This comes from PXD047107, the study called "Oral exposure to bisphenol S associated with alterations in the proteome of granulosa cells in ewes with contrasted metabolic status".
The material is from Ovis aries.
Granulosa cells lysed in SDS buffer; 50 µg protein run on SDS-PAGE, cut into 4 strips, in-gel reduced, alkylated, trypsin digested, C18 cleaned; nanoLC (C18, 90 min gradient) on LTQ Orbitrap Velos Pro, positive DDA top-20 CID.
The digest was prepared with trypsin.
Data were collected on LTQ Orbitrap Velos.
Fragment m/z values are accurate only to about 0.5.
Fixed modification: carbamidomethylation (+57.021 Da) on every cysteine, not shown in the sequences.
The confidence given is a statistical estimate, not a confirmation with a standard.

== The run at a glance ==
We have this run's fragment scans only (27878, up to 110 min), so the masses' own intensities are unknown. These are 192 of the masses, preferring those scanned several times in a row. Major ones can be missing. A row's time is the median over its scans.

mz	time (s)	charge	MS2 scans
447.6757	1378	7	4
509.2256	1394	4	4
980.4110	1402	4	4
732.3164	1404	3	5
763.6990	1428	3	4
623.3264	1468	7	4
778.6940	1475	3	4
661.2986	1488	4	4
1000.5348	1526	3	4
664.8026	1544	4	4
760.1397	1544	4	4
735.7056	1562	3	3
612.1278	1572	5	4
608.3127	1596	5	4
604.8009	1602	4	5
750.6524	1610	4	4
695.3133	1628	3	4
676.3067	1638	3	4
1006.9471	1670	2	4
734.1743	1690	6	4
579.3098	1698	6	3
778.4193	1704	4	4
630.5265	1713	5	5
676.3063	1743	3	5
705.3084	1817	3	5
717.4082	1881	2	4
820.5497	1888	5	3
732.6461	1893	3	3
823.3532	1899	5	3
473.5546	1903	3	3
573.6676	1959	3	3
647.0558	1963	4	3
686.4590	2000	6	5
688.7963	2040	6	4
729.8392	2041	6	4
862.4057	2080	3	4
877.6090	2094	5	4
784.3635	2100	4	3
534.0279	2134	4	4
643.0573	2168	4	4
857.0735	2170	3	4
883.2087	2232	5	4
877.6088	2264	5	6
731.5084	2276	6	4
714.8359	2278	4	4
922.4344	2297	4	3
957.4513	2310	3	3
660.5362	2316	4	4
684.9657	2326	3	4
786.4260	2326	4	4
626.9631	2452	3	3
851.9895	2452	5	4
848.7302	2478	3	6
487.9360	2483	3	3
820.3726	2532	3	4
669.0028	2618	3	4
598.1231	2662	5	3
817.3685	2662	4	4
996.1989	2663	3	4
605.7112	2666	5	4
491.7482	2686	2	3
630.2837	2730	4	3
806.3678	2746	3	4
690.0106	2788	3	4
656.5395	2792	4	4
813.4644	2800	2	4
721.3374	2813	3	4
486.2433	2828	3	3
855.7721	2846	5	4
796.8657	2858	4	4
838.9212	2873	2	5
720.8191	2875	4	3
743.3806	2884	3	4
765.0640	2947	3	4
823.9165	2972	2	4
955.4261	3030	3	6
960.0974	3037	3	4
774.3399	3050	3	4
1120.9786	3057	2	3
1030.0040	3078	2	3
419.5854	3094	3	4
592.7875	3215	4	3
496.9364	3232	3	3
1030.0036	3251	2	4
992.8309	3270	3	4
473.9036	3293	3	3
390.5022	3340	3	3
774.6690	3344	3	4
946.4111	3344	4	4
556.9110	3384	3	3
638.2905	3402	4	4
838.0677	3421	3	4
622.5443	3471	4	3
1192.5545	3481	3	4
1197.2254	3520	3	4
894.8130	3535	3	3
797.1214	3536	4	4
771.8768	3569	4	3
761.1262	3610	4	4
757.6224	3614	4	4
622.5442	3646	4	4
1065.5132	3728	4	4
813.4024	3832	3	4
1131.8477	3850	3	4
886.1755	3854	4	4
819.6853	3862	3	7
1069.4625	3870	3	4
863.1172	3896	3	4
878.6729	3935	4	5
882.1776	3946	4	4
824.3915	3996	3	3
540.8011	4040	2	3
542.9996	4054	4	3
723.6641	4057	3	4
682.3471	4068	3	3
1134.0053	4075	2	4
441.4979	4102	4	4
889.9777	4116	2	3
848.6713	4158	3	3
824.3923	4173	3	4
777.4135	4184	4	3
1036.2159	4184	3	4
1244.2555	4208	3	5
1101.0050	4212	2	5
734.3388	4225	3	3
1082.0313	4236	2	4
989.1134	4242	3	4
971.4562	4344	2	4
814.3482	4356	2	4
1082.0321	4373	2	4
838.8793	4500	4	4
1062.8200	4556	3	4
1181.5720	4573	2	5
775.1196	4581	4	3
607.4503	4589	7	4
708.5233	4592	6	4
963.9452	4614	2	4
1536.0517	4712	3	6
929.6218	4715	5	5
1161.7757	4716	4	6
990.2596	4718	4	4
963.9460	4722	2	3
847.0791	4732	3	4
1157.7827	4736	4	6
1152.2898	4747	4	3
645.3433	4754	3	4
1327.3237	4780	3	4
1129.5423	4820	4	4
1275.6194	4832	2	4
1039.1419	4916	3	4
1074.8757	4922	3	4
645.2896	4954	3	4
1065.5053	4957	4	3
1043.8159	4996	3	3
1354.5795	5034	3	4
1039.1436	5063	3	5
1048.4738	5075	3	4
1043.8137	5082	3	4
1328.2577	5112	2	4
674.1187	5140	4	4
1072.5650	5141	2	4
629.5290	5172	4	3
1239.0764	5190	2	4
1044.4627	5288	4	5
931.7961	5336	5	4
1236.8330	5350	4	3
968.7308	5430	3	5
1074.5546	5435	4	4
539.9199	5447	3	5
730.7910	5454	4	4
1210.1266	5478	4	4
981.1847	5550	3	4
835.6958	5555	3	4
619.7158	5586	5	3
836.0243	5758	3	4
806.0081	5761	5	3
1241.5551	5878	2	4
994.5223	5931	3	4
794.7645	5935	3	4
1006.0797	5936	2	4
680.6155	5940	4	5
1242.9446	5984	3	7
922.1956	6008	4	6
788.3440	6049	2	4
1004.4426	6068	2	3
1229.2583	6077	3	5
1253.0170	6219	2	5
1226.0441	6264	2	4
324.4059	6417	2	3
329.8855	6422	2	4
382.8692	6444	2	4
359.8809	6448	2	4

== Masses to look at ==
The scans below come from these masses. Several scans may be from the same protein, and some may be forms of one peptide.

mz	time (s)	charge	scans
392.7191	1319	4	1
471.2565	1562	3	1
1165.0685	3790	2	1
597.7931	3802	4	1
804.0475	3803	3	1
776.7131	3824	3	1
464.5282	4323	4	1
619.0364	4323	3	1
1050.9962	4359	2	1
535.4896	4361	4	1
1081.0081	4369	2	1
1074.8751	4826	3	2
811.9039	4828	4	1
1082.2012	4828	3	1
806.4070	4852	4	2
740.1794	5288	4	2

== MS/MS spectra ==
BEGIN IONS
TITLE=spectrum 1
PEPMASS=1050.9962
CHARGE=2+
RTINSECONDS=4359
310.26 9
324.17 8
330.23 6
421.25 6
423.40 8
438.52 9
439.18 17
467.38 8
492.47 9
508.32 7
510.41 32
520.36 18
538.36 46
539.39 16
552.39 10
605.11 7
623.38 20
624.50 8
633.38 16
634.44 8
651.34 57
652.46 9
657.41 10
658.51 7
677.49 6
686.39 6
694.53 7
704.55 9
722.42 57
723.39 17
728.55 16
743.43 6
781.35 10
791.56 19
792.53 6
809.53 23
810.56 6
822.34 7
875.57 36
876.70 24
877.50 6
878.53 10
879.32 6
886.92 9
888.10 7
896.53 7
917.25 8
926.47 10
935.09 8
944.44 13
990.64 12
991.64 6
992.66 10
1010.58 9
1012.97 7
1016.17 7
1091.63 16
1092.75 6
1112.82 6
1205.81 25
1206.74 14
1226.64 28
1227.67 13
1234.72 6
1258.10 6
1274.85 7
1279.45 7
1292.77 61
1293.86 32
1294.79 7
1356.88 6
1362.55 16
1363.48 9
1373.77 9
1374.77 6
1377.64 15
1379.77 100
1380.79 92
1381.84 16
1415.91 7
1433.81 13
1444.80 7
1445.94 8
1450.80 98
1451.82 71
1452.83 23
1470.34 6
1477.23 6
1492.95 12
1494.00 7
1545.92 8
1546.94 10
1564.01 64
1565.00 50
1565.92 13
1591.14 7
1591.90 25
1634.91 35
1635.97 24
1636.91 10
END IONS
Suggested sequence: VDDHALASSNTDFAFSLYK [secure, 99%]
Ion assignments: y2 = 310.26, b3 = 330.23, y3 = 423.40, b4 = 467.38, y4-H2O = 492.47, y4 = 510.41, b5-H2O = 520.36, b5 = 538.36, b5 M+1 = 539.39, a6 = 623.38, b6-H2O = 633.38, b6 = 651.34, b6 M+1 = 652.46, y5 = 657.41, a7 = 694.53, b7-H2O = 704.55, b7 = 722.42, b7 M+1 = 723.39, y6 = 728.55, b8-H2O = 791.56, b8-H2O M+1 = 792.53, b8 = 809.53, b8 M+1 = 810.56, y7 = 875.57, y7 M+1 = 876.70, b9-H2O = 878.53, b9 = 896.53, y17-H2O++ = 935.09, y8 = 990.64, y8 M+1 = 991.64, y18-H2O++ or b10-H2O = 992.66, b10 = 1010.58, y9 = 1091.63, y9 M+1 = 1092.75, y10 = 1205.81, y10 M+1 = 1206.74, b12 = 1226.64, b12 M+1 = 1227.67, y11-H2O = 1274.85, y11 = 1292.77, y11 M+1 = 1293.86, b13 = 1373.77, b13 M+1 = 1374.77, y12 = 1379.77, y12 M+1 = 1380.79, y13-NH3 = 1433.81, b14 = 1444.80, b14 M+1 = 1445.94, y13 = 1450.80, y13 M+1 = 1451.82, y14-H2O = 1545.92, y14-NH3 = 1546.94, y14 = 1564.01, y14 M+1 = 1565.00, b15 = 1591.90, y15 = 1634.91, y15 M+1 = 1635.97

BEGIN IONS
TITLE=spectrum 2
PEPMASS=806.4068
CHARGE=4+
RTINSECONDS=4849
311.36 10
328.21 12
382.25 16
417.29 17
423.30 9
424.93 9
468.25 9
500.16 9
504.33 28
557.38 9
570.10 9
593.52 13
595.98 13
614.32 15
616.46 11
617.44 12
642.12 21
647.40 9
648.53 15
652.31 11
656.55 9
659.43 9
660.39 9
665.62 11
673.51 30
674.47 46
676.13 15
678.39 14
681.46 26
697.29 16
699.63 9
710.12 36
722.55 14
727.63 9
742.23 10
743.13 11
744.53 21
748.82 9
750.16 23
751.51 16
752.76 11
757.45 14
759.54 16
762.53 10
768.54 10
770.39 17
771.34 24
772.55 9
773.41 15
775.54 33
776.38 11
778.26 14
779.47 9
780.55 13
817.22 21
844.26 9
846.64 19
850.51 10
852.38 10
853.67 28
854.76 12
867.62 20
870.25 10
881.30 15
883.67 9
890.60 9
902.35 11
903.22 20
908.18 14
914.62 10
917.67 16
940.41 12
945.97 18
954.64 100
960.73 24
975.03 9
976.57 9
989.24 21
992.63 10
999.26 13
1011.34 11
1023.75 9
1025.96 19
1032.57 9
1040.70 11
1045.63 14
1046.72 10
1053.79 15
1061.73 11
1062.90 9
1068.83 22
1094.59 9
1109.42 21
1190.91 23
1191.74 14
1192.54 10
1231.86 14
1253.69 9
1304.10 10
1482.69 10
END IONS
Suggested sequence: DLVVTQVVHGAALDVDEEGTEGAAATGISIER [secure, 99%]
Ion assignments: b3 = 328.21, y3 = 417.29, y4 = 504.33, b12++ = 595.98, y5 = 617.44, y6 = 674.47, b14++ = 710.12, b15++ = 759.54, y7 = 775.54, y7 M+1 = 776.38, b16++ = 817.22, y8 = 846.64, y17++ = 853.67, y18++ = 903.22, y9 = 917.67, b18++ = 945.97, y19++ = 960.73, y11 = 1045.63, y11 M+1 = 1046.72

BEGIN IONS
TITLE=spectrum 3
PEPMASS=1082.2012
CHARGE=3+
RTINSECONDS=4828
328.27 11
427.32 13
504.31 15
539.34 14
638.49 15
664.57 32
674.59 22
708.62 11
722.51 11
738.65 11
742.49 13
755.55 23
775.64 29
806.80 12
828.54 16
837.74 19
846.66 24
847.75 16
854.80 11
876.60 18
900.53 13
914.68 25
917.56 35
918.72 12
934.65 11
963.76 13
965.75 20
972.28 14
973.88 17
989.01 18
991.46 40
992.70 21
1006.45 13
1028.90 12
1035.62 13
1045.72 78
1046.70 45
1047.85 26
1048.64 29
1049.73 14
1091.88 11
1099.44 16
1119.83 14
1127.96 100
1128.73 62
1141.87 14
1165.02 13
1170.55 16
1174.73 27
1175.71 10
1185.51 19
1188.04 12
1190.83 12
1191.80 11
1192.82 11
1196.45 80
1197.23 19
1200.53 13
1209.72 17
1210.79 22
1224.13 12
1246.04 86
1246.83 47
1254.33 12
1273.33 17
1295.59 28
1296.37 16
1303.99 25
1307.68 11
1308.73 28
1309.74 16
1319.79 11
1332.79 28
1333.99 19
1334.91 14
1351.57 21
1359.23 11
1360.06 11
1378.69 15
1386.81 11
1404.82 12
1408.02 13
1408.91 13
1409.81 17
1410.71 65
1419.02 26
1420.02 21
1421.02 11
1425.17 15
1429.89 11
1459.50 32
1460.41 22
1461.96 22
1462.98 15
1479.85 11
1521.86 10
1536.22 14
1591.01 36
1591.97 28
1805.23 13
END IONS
Against scan 2, this peptide measures about 21.98 Da heavier. The peaks in common include that scan's b3, y4, y6, y7, y8, y9 and y11.
Suggested sequence: DLVVTQVVHGAALDVDEEGTEGAAATGISIER, carrying a sodium ion in place of a proton (+21.982 Da) at an undetermined site [probable, 90%]
Ion assignments: b3 = 328.27, b4 = 427.32, y4 = 504.31, b6-H2O or y13++ = 638.49, y6 = 674.59, b7 = 755.55, y7 = 775.64, y8 = 846.66, y8 M+1 = 847.75, b8 = 854.80, y9 = 917.56, y9 M+1 = 918.72, b9 = 991.46, y30+++ = 1006.45, y11 = 1045.72, y11 M+1 = 1046.70, b10 = 1048.64, b10 M+1 = 1049.73, y22++ = 1099.44, b11 = 1119.83, y23++ = 1127.96, b23++ = 1165.02, y12 = 1174.73, y12 M+1 = 1175.71, b12 = 1190.83, b12 M+1 = 1191.80, y24++ = 1196.45, b24++ = 1200.53, y25++ = 1246.04, y26++ = 1295.59, b13 = 1303.99, y14 = 1332.79, y27++ = 1359.23, y28++ = 1409.81, y29++ = 1459.50, y15 = 1461.96, y15 M+1 = 1462.98, b15-H2O = 1521.86, b31++ = 1536.22, y16 = 1591.01, y16 M+1 = 1591.97

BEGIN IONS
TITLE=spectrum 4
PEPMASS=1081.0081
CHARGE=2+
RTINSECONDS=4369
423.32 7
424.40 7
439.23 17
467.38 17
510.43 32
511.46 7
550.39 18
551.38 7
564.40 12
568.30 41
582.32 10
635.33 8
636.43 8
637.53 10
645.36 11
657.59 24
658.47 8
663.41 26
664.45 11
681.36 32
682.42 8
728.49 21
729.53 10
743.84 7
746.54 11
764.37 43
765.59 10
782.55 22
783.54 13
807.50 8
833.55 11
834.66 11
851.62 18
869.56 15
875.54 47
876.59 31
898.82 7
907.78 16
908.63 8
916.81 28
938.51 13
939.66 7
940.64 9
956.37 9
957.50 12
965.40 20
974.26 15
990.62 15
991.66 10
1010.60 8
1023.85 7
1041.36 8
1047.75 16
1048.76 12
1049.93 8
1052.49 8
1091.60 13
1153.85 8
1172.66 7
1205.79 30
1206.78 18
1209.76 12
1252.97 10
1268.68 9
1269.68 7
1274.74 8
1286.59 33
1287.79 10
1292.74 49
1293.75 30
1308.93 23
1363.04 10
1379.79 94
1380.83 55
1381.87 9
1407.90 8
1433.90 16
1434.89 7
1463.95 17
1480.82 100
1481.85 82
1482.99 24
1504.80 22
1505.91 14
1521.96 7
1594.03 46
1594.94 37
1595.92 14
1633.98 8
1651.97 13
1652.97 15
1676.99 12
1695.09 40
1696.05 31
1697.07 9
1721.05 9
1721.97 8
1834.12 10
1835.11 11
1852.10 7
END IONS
Suggested sequence: VDDHTLTSSNTDFAFSLYK [secure, 99%]
Ion assignments: y3 = 423.32, a4 = 439.23, b4 = 467.38, y4 = 510.43, y4 M+1 = 511.46, b5-H2O = 550.39, b5-H2O M+1 = 551.38, b5 = 568.30, y5 = 657.59, y5 M+1 = 658.47, b6-H2O = 663.41, b6-H2O M+1 = 664.45, b6 = 681.36, b6 M+1 = 682.42, y6 = 728.49, y6 M+1 = 729.53, b7-H2O = 764.37, b7 = 782.55, b7 M+1 = 783.54, b8-H2O = 851.62, b8 = 869.56, y7 = 875.54, y7 M+1 = 876.59, y16++ = 916.81, b9-H2O = 938.51, b9-H2O M+1 = 939.66, b9 = 956.37, y17++ = 974.26, y8 = 990.62, y8 M+1 = 991.66, b10-H2O = 1052.49, y9 = 1091.60, y10 = 1205.79, y10 M+1 = 1206.78, b12-H2O = 1268.68, y11-H2O = 1274.74, b12 = 1286.59, b12 M+1 = 1287.79, y11 = 1292.74, y11 M+1 = 1293.75, y12 = 1379.79, y12 M+1 = 1380.83, b13 = 1433.90, b13 M+1 = 1434.89, y13 = 1480.82, y13 M+1 = 1481.85, b14 = 1504.80, b14 M+1 = 1505.91, y14 = 1594.03, y14 M+1 = 1594.94, b15-H2O = 1633.98, b15 = 1651.97, b15 M+1 = 1652.97, y15-H2O = 1676.99, y15 = 1695.09, y15 M+1 = 1696.05, b17 = 1852.10

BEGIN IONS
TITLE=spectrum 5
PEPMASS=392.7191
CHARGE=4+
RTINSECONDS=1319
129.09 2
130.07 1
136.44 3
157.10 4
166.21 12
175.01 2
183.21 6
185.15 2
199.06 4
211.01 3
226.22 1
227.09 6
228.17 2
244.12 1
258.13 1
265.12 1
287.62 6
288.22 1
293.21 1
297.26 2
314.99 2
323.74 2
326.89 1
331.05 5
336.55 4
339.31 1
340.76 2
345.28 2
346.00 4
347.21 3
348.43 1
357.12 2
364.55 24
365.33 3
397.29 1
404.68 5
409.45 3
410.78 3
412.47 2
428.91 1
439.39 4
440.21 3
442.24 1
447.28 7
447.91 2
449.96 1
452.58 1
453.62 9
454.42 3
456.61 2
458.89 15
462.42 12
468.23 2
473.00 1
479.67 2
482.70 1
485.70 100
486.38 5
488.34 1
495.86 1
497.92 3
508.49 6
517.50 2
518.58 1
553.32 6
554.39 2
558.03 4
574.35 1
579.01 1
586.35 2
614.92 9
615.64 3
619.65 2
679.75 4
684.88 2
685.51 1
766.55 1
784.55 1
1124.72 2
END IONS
Suggested sequence: LPENVVVKDQDRR [secure, 99%]
Ion assignments: y2++ = 166.21, y1 = 175.01, b2 = 211.01, y4++ = 287.62, y2 = 331.05, y11+++ = 453.62, y7++ = 458.89, y12+++ = 485.70, b9++ = 497.92, y10++ = 614.92

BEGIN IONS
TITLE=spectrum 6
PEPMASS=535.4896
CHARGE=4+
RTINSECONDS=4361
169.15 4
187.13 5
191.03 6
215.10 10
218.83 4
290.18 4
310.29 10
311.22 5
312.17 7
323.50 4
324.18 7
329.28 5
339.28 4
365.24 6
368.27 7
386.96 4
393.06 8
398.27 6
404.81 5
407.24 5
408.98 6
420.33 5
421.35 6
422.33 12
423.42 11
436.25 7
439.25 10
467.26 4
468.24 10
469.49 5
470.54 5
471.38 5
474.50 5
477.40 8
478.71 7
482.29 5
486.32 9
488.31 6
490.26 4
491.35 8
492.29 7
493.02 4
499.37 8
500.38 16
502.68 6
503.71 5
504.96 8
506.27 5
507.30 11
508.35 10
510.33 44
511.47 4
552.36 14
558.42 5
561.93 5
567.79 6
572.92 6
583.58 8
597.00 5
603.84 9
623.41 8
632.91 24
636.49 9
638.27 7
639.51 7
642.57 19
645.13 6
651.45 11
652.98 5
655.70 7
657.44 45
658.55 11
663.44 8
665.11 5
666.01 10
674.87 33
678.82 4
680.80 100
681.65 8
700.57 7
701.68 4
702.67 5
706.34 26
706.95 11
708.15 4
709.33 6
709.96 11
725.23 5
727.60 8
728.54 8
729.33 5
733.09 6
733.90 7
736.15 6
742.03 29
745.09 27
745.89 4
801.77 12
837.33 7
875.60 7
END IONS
Against scan 1, this peptide measures about 37.95 Da heavier. The peaks in common include scan 1's b4, b6, y2, y4, y5, y6 and y7.
Suggested sequence: VDDHALASSNTDFAFSLYK with a calcium ion in place of two protons (+37.947 Da) (unlocalised) [probable, 90%]
Ion assignments: b2 = 215.10, y2 = 310.29, b3-H2O = 312.17, a4 = 439.25, b4 = 467.26, y4 = 510.33, y4 M+1 = 511.47, a6 = 623.41, b12++ = 632.91, y17+++ = 642.57, b6 = 651.45, y5 = 657.44, y5 M+1 = 658.55, y11++ = 666.01, y18-H2O+++ = 674.87, y18+++ = 680.80, b13++ = 706.34, y6 = 728.54, b14++ = 742.03, y13++ = 745.09, y14++ = 801.77, y7 = 875.60

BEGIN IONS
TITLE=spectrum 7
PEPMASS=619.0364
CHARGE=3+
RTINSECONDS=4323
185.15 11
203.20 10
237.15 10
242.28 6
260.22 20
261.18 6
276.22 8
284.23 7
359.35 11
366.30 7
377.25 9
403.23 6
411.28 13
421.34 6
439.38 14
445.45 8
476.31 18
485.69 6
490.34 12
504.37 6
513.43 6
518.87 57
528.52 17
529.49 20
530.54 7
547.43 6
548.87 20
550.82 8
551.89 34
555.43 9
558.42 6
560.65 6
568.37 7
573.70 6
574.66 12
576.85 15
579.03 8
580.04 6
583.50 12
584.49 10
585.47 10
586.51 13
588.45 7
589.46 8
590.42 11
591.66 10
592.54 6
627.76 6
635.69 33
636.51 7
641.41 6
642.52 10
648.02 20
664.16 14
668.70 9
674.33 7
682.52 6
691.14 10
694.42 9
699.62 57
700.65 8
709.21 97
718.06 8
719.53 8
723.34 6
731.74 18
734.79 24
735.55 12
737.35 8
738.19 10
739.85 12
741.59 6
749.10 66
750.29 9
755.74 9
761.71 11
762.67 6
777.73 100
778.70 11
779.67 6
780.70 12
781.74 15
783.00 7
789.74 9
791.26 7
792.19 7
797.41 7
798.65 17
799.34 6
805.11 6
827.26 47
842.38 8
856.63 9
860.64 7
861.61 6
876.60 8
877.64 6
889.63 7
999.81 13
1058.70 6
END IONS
Suggested sequence: TTVHFNRPFLIAVVLK [secure, 99%]
Ion assignments: b2 = 203.20, y2-H2O = 242.28, y2 = 260.22, y3 = 359.35, b4-H2O = 421.34, b4 = 439.38, y13+++ = 518.87, y5 = 529.49, y5 M+1 = 530.54, y14+++ = 551.89, b5-H2O = 568.37, b5 = 586.51, y11++ = 635.69, y6 = 642.52, b11++ = 664.16, b6-H2O = 682.52, b12++ = 699.62, y12++ = 709.21, b13++ = 749.10, y7 = 755.74, y13++ = 777.73, b14-H2O++ = 789.74, b14++ = 798.65, y14++ = 827.26, b7 = 856.63, y9 = 999.81

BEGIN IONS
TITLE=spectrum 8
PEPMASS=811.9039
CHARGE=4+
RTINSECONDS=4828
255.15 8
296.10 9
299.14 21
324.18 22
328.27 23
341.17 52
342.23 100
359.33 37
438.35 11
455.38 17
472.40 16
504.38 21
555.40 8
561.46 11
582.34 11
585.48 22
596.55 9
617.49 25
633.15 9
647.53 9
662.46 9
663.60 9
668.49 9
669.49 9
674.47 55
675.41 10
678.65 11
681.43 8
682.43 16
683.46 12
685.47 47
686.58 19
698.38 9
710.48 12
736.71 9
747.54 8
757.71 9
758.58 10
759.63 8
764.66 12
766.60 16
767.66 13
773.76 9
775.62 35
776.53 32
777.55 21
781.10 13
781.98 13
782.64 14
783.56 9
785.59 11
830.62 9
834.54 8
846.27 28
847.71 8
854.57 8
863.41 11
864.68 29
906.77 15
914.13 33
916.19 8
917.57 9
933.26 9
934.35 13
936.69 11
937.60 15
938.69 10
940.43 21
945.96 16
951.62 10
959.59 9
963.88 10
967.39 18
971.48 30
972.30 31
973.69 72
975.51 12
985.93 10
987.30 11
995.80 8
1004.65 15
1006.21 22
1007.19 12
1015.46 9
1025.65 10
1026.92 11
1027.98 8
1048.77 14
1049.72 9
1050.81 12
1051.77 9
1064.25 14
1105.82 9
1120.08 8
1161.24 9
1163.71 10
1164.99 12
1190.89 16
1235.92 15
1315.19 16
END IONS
The same neutral mass as scan 3, in a different charge state and at about the same time. A modification may sit on another residue here, which would move the fragments between the two sites. The peaks in common include that scan's b3, b8, y4, y6, y7 and y9.
Suggested sequence: DLVVTQVVHGAALDVDEEGTEGAAATGISIER, carrying a sodium ion in place of a proton (+21.982 Da) at an undetermined site [probable, 90%]
Ion assignments: b3 = 328.27, y4 = 504.38, y5 = 617.49, y6 = 674.47, y6 M+1 = 675.41, y7 = 775.62, b8 = 854.57, y17++ = 864.68, y18++ = 914.13, y9 = 917.57, b18++ = 945.96, y19++ = 971.48, b25++ = 1235.92

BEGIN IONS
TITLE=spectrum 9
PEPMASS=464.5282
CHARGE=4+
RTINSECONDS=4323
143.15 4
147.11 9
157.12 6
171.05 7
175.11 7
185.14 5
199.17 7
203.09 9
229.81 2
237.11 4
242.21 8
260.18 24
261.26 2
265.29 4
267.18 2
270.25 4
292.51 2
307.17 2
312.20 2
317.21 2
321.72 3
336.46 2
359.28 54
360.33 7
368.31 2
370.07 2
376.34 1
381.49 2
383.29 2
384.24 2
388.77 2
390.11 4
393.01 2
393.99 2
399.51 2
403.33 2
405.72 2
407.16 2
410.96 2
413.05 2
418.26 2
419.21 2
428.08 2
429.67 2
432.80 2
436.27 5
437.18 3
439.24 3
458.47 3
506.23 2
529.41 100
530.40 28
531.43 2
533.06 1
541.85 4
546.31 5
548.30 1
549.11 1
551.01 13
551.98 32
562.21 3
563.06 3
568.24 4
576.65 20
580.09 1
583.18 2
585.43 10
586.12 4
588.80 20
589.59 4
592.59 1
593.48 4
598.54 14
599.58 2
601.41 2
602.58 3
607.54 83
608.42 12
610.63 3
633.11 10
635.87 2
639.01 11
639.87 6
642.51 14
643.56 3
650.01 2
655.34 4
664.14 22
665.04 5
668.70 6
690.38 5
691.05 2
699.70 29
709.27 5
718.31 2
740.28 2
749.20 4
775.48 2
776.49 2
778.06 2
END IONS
The same neutral mass as scan 7, in a different charge state and at about the same time. The peaks in common include that scan's b4, b11++, b12++, y2, y3, y5, y6 and y14+++.
Suggested sequence: TTVHFNRPFLIAVVLK [secure, 99%]
Ion assignments: y1 = 147.11, a2 = 175.11, b2-H2O = 185.14, b2 = 203.09, y2-H2O = 242.21, y2 = 260.18, y3 = 359.28, y3 M+1 = 360.33, b4 = 439.24, y5 = 529.41, y5 M+1 = 530.40, b9++ = 551.01, y14+++ = 551.98, y15+++ = 585.43, b10-H2O++ = 598.54, b10++ = 607.54, y6 = 642.51, y6 M+1 = 643.56, b11++ = 664.14, b12++ = 699.70

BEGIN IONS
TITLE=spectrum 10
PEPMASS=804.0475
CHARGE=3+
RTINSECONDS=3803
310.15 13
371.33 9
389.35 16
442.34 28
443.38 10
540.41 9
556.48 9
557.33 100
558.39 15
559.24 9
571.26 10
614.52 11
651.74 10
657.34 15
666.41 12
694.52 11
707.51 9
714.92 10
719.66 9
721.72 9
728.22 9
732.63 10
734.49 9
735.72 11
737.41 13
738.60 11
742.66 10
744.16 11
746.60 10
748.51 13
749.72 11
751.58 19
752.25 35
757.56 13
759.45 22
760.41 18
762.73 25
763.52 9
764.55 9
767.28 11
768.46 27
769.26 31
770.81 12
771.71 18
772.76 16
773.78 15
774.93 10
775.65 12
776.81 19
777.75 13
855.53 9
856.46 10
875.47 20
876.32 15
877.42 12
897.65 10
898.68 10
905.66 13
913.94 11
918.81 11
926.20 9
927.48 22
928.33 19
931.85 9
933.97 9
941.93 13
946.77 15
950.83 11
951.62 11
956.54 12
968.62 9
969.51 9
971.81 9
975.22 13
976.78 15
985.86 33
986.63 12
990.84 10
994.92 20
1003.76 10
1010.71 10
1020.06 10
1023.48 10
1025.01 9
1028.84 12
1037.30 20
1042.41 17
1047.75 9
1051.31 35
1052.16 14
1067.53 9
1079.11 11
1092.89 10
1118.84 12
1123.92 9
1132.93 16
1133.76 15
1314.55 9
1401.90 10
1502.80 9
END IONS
Suggested sequence: ARVDDHTLTSSNTDFAFSLYK and a sodium ion in place of a proton (+21.982 Da), position not fixed by the fragments [probable, 90%]
Ion assignments: y2 = 310.15, b4 = 442.34, b4 M+1 = 443.38, b5 = 557.33, b5 M+1 = 558.39, y10++ = 614.52, y5 = 657.34, b6 = 694.52, y13++ = 752.25, b14++ = 768.46, y7 = 875.47, y16++ = 927.48, b18-H2O++ or b18-NH3++ = 985.86, b19++ = 1051.31, y11 = 1314.55, y13 = 1502.80

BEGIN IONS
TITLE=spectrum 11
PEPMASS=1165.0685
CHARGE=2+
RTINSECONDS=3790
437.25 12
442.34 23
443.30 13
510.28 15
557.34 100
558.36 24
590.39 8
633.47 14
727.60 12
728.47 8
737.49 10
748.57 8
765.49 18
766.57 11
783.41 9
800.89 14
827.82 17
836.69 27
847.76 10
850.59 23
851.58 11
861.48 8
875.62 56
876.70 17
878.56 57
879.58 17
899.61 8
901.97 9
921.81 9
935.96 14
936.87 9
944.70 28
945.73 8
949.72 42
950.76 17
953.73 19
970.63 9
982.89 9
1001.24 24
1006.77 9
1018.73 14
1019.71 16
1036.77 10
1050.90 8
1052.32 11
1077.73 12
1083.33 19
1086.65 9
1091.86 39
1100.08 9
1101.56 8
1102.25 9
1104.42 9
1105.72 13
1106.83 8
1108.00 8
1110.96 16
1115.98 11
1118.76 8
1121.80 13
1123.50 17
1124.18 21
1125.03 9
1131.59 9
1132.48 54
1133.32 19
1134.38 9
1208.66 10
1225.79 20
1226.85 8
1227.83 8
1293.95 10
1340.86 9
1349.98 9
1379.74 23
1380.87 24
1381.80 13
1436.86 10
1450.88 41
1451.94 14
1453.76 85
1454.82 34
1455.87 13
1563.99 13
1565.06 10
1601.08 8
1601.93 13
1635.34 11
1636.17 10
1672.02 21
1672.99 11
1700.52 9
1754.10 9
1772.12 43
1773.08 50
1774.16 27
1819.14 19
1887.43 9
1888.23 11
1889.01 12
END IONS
Suggested sequence: ARVDDHALASSNTDFAFSLYK at M+1 [secure, 99%]
Ion assignments: b4 = 442.34, y4 = 510.28, b5 = 557.34, b5 M+1 = 558.36, a7 = 737.49, b7-NH3 = 748.57, b7 = 765.49, b7 M+1 = 766.57, a8 = 850.59, b8-NH3 = 861.48, y7 = 875.62, y7 M+1 = 876.70, b8 = 878.56, b8 M+1 = 879.58, b9 = 949.72, b9 M+1 = 950.76, b10-H2O = 1018.73, b10-NH3 = 1019.71, b10 = 1036.77, y9 or b20++ = 1091.86, b11-H2O = 1105.72, b11-H2O M+1 = 1106.83, b11 = 1123.50, y12 = 1379.74, y12 M+1 = 1380.87, b14-NH3 = 1436.86, y13 = 1450.88, y13 M+1 = 1451.94, b14 = 1453.76, b14 M+1 = 1454.82, y14 = 1563.99, y14 M+1 = 1565.06, b16 = 1672.02, b16 M+1 = 1672.99, y16 = 1772.12, y16 M+1 = 1773.08, b17 = 1819.14

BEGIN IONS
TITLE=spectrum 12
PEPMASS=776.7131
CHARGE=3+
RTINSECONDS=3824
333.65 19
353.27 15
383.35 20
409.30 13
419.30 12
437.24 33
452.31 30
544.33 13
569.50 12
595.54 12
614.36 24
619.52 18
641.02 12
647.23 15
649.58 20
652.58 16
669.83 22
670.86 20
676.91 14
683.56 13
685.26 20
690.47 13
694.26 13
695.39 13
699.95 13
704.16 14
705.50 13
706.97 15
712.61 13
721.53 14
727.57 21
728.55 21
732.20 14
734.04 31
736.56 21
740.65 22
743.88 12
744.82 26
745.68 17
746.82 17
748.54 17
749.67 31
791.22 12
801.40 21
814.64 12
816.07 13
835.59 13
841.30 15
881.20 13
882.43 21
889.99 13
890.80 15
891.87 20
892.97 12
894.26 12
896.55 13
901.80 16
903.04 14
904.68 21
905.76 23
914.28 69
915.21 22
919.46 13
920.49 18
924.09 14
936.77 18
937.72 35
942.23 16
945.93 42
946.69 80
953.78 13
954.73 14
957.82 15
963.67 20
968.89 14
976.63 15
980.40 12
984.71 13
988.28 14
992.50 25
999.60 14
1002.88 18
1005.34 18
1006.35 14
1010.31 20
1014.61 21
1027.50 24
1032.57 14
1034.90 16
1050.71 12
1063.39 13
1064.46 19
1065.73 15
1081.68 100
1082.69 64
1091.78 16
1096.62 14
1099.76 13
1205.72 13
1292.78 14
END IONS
Suggested sequence: ARVDDHALASSNTDFAFSLYK [probable, 90%]
Ion assignments: b7++ = 383.35, b12++ = 619.52, b13++ = 669.83, y12++ = 690.47, b6 = 694.26, b14++ = 727.57, b18++ = 953.78, b19++ = 1010.31, b20++ or y9 = 1091.78, y10 = 1205.72

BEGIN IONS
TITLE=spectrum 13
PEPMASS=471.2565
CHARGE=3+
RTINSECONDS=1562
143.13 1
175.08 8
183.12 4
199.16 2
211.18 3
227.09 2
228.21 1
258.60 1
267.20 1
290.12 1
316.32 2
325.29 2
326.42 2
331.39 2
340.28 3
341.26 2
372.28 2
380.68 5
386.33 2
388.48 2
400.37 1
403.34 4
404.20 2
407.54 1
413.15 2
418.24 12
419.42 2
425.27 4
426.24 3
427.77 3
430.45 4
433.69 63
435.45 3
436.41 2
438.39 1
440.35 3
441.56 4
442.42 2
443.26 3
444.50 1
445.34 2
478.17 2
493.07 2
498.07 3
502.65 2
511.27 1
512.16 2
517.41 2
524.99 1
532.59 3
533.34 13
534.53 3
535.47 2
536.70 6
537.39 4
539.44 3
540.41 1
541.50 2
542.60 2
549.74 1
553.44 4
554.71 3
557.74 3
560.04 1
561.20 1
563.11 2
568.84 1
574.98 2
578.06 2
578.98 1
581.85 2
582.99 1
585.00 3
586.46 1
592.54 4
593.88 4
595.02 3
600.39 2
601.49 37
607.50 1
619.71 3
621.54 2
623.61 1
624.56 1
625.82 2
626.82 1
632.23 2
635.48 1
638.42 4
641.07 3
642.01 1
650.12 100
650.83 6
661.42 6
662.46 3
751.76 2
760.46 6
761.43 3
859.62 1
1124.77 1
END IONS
Relative to scan 5, the neutral mass is about 156.10 Da lighter. Recurring here: that scan's b2 and y1. Shifted by that mass, divided by the ion's charge: that scan's y7++ to 380.68 (y6++ here), y12+++ to 433.69 (y11+++ here).
Suggested sequence: LPENVVVKDQDR [secure, 99%]
Ion assignments: y1 = 175.08, a2 = 183.12, b2 = 211.18, b3 = 340.28, y6++ = 380.68, y3 = 418.24, y3 M+1 = 419.42, y7++ = 430.45, y11+++ = 433.69, b8++ = 440.35, y4 = 533.34, y4 M+1 = 534.53, b5 = 553.44, y10++ = 601.49, y11++ = 650.12, y5 = 661.42, y5 M+1 = 662.46, y6 = 760.46, y6 M+1 = 761.43

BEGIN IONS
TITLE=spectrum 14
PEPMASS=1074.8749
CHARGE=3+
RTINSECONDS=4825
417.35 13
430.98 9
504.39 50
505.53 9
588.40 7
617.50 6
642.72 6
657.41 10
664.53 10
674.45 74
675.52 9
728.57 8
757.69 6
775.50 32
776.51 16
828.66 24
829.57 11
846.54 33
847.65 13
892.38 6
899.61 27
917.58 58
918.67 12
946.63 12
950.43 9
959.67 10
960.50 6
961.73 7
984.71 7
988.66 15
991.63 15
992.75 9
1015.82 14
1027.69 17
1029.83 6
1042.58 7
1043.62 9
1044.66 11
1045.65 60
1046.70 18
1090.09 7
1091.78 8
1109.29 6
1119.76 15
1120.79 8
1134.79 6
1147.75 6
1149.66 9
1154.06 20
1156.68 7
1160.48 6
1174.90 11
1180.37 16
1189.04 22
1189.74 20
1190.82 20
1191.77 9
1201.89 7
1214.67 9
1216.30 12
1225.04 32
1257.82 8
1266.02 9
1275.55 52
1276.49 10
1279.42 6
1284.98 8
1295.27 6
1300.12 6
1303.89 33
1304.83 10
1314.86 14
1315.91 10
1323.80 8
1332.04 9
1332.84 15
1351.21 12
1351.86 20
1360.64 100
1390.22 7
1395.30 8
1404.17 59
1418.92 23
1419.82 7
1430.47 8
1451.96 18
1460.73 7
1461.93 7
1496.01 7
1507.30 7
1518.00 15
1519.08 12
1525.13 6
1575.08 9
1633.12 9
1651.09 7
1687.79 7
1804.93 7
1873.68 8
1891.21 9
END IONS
The same neutral mass as scan 2, at another charge and at about the same time. The peaks in common include scan 2's y3, y4, y5, y6, y7, y8, y9 and y11.
Suggested sequence: DLVVTQVVHGAALDVDEEGTEGAAATGISIER [secure, 99%]
Ion assignments: y3 = 417.35, y4 = 504.39, y4 M+1 = 505.53, y5 = 617.50, y6-NH3 = 657.41, y6 = 674.45, y6 M+1 = 675.52, y7 = 775.50, y7 M+1 = 776.51, y8 = 846.54, y8 M+1 = 847.65, y9-H2O = 899.61, y9 = 917.58, y9 M+1 = 918.67, y10 = 988.66, b9 = 991.63, b9 M+1 = 992.75, y11-H2O = 1027.69, y21-H2O++ = 1043.62, y11 = 1045.65, y11 M+1 = 1046.70, b22-H2O++ = 1109.29, b11 = 1119.76, b11 M+1 = 1120.79, y12-H2O = 1156.68, b24-H2O++ = 1180.37, b24++ = 1189.04, b12 = 1190.82, b12 M+1 = 1191.77, b25++ = 1225.04, y13-H2O = 1257.82, b26++ or y13 = 1275.55, b27++ or b13 = 1303.89, y14 = 1332.84, b28-H2O++ = 1351.21, b28++ = 1360.64, b29++ = 1404.17, b14 = 1418.92, b14 M+1 = 1419.82, b15 = 1518.00, b15 M+1 = 1519.08, b31++ = 1525.13, y17-H2O = 1687.79, y18 = 1804.93

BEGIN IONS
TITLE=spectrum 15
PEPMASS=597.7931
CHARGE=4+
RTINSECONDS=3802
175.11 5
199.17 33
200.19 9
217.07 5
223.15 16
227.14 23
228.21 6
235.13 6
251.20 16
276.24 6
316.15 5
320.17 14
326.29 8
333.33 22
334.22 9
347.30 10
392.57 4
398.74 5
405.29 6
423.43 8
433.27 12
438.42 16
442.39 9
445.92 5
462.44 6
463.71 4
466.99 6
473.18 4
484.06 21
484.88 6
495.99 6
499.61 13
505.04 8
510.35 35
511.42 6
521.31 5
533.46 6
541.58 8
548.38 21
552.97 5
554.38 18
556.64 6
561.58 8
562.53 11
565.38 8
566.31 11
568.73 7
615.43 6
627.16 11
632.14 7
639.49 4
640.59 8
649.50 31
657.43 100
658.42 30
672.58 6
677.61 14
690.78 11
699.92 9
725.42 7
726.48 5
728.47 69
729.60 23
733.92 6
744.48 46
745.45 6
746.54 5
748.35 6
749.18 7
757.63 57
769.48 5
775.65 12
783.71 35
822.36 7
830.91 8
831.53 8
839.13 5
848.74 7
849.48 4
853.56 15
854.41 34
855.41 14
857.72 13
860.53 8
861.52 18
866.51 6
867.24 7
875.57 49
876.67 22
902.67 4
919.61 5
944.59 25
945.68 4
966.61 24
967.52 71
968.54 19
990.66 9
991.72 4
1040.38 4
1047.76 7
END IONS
Relative to scan 10, the neutral mass is about 21.98 Da lighter. Shared peaks include scan 10's b4, y5 and y7. Moved by the same mass, divided by the ion's charge: that scan's b14++ to 757.63.
Suggested sequence: ARVDDHTLTSSNTDFAFSLYK [secure, 99%]
Ion assignments: y3 = 423.43, y7++ = 438.42, b4 = 442.39, y4 = 510.35, y4 M+1 = 511.42, b17+++ = 627.16, b12++ = 649.50, y5 = 657.43, y5 M+1 = 658.42, y12++ or b13-H2O++ = 690.78, b13++ = 699.92, y6 = 728.47, y6 M+1 = 729.60, b14++ = 757.63, b15++ = 830.91, b16++ = 866.51, y7 = 875.57, y7 M+1 = 876.67, y8 = 990.66, y8 M+1 = 991.72

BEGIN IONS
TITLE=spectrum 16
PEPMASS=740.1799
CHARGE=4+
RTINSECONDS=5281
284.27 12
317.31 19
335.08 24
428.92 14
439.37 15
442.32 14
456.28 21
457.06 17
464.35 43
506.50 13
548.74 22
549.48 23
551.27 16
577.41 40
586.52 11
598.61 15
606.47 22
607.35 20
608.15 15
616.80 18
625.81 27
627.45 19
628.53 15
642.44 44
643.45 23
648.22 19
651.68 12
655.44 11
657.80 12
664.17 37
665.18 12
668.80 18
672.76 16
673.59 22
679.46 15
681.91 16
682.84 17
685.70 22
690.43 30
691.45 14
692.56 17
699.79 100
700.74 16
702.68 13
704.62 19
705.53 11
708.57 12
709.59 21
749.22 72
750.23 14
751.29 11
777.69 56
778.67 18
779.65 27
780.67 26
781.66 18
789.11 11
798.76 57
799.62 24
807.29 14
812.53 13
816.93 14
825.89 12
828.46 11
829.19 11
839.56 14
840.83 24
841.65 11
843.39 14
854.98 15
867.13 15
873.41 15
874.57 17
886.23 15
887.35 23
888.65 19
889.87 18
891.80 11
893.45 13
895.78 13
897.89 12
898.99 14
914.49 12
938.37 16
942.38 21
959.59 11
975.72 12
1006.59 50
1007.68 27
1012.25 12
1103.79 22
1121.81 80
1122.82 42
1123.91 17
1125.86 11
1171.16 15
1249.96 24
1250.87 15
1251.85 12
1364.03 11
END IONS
Against scan 7, this peptide measures about 1102.60 Da heavier. Shared peaks include scan 7's b4, b11++, b12++, b13++ and b14++.
Suggested sequence: TTVHFNRPFLIAVVLKDTQSIIFLGK [secure, 99%]
Ion assignments: y3 = 317.31, b7++ = 428.92, b4 = 439.37, y4 = 464.35, y5 = 577.41, b11++ = 664.17, y6 = 690.43, y6 M+1 = 691.45, b12++ = 699.79, b13++ = 749.22, y7 = 777.69, y7 M+1 = 778.67, b14++ = 798.76, b15++ = 854.98, y16++ = 873.41, y9 = 1006.59, y9 M+1 = 1007.68, y10 = 1121.81, y10 M+1 = 1122.82, y11 = 1249.96, y11 M+1 = 1250.87

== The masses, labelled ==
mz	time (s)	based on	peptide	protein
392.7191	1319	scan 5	LPENVVVKDQDRR	Serpin domain-containing protein (A0A835ZPL0)
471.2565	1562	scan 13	LPENVVVKDQDR	Serpin domain-containing protein (A0A835ZPL0)
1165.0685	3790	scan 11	ARVDDHALASSNTDFAFSLYK at M+1	a variant or close relative of Serpin domain-containing protein (A0A835ZPL0)
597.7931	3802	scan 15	ARVDDHTLTSSNTDFAFSLYK	Serpin domain-containing protein (A0A835ZPL0)
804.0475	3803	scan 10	ARVDDHTLTSSNTDFAFSLYK plus a sodium ion in place of a proton (+21.982 Da), site not determined	Serpin domain-containing protein (A0A835ZPL0)
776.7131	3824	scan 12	ARVDDHALASSNTDFAFSLYK	a variant or close relative of Serpin domain-containing protein (A0A835ZPL0)
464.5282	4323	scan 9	TTVHFNRPFLIAVVLK	a variant or close relative of Serpin domain-containing protein (A0A835ZPL0)
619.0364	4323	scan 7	TTVHFNRPFLIAVVLK	a variant or close relative of Serpin domain-containing protein (A0A835ZPL0)
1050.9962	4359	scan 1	VDDHALASSNTDFAFSLYK	a variant or close relative of Serpin domain-containing protein (A0A835ZPL0)
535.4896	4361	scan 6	VDDHALASSNTDFAFSLYK and a calcium ion in place of two protons (+37.947 Da), position not fixed by the fragments	a variant or close relative of Serpin domain-containing protein (A0A835ZPL0)
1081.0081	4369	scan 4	VDDHTLTSSNTDFAFSLYK	Serpin domain-containing protein (A0A835ZPL0)
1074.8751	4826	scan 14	DLVVTQVVHGAALDVDEEGTEGAAATGISIER	a variant or close relative of Serpin domain-containing protein (A0A835ZPL0)
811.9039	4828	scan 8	DLVVTQVVHGAALDVDEEGTEGAAATGISIER with a sodium ion in place of a proton (+21.982 Da) (unlocalised)	a variant or close relative of Serpin domain-containing protein (A0A835ZPL0)
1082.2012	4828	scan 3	DLVVTQVVHGAALDVDEEGTEGAAATGISIER with a sodium ion in place of a proton (+21.982 Da) (unlocalised)	a variant or close relative of Serpin domain-containing protein (A0A835ZPL0)
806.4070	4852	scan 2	DLVVTQVVHGAALDVDEEGTEGAAATGISIER	a variant or close relative of Serpin domain-containing protein (A0A835ZPL0)
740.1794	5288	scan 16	TTVHFNRPFLIAVVLKDTQSIIFLGK	a variant or close relative of Serpin domain-containing protein (A0A835ZPL0)

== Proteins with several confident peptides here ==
- Scans 1, 2, 3, 4, 5, 6, 7, 8, 9, 10, 11, 12, 13, 14, 15 and 16: 9 peptides of Serpin domain-containing protein (JEQ12_008022, A0A835ZPL0) or of its close relatives.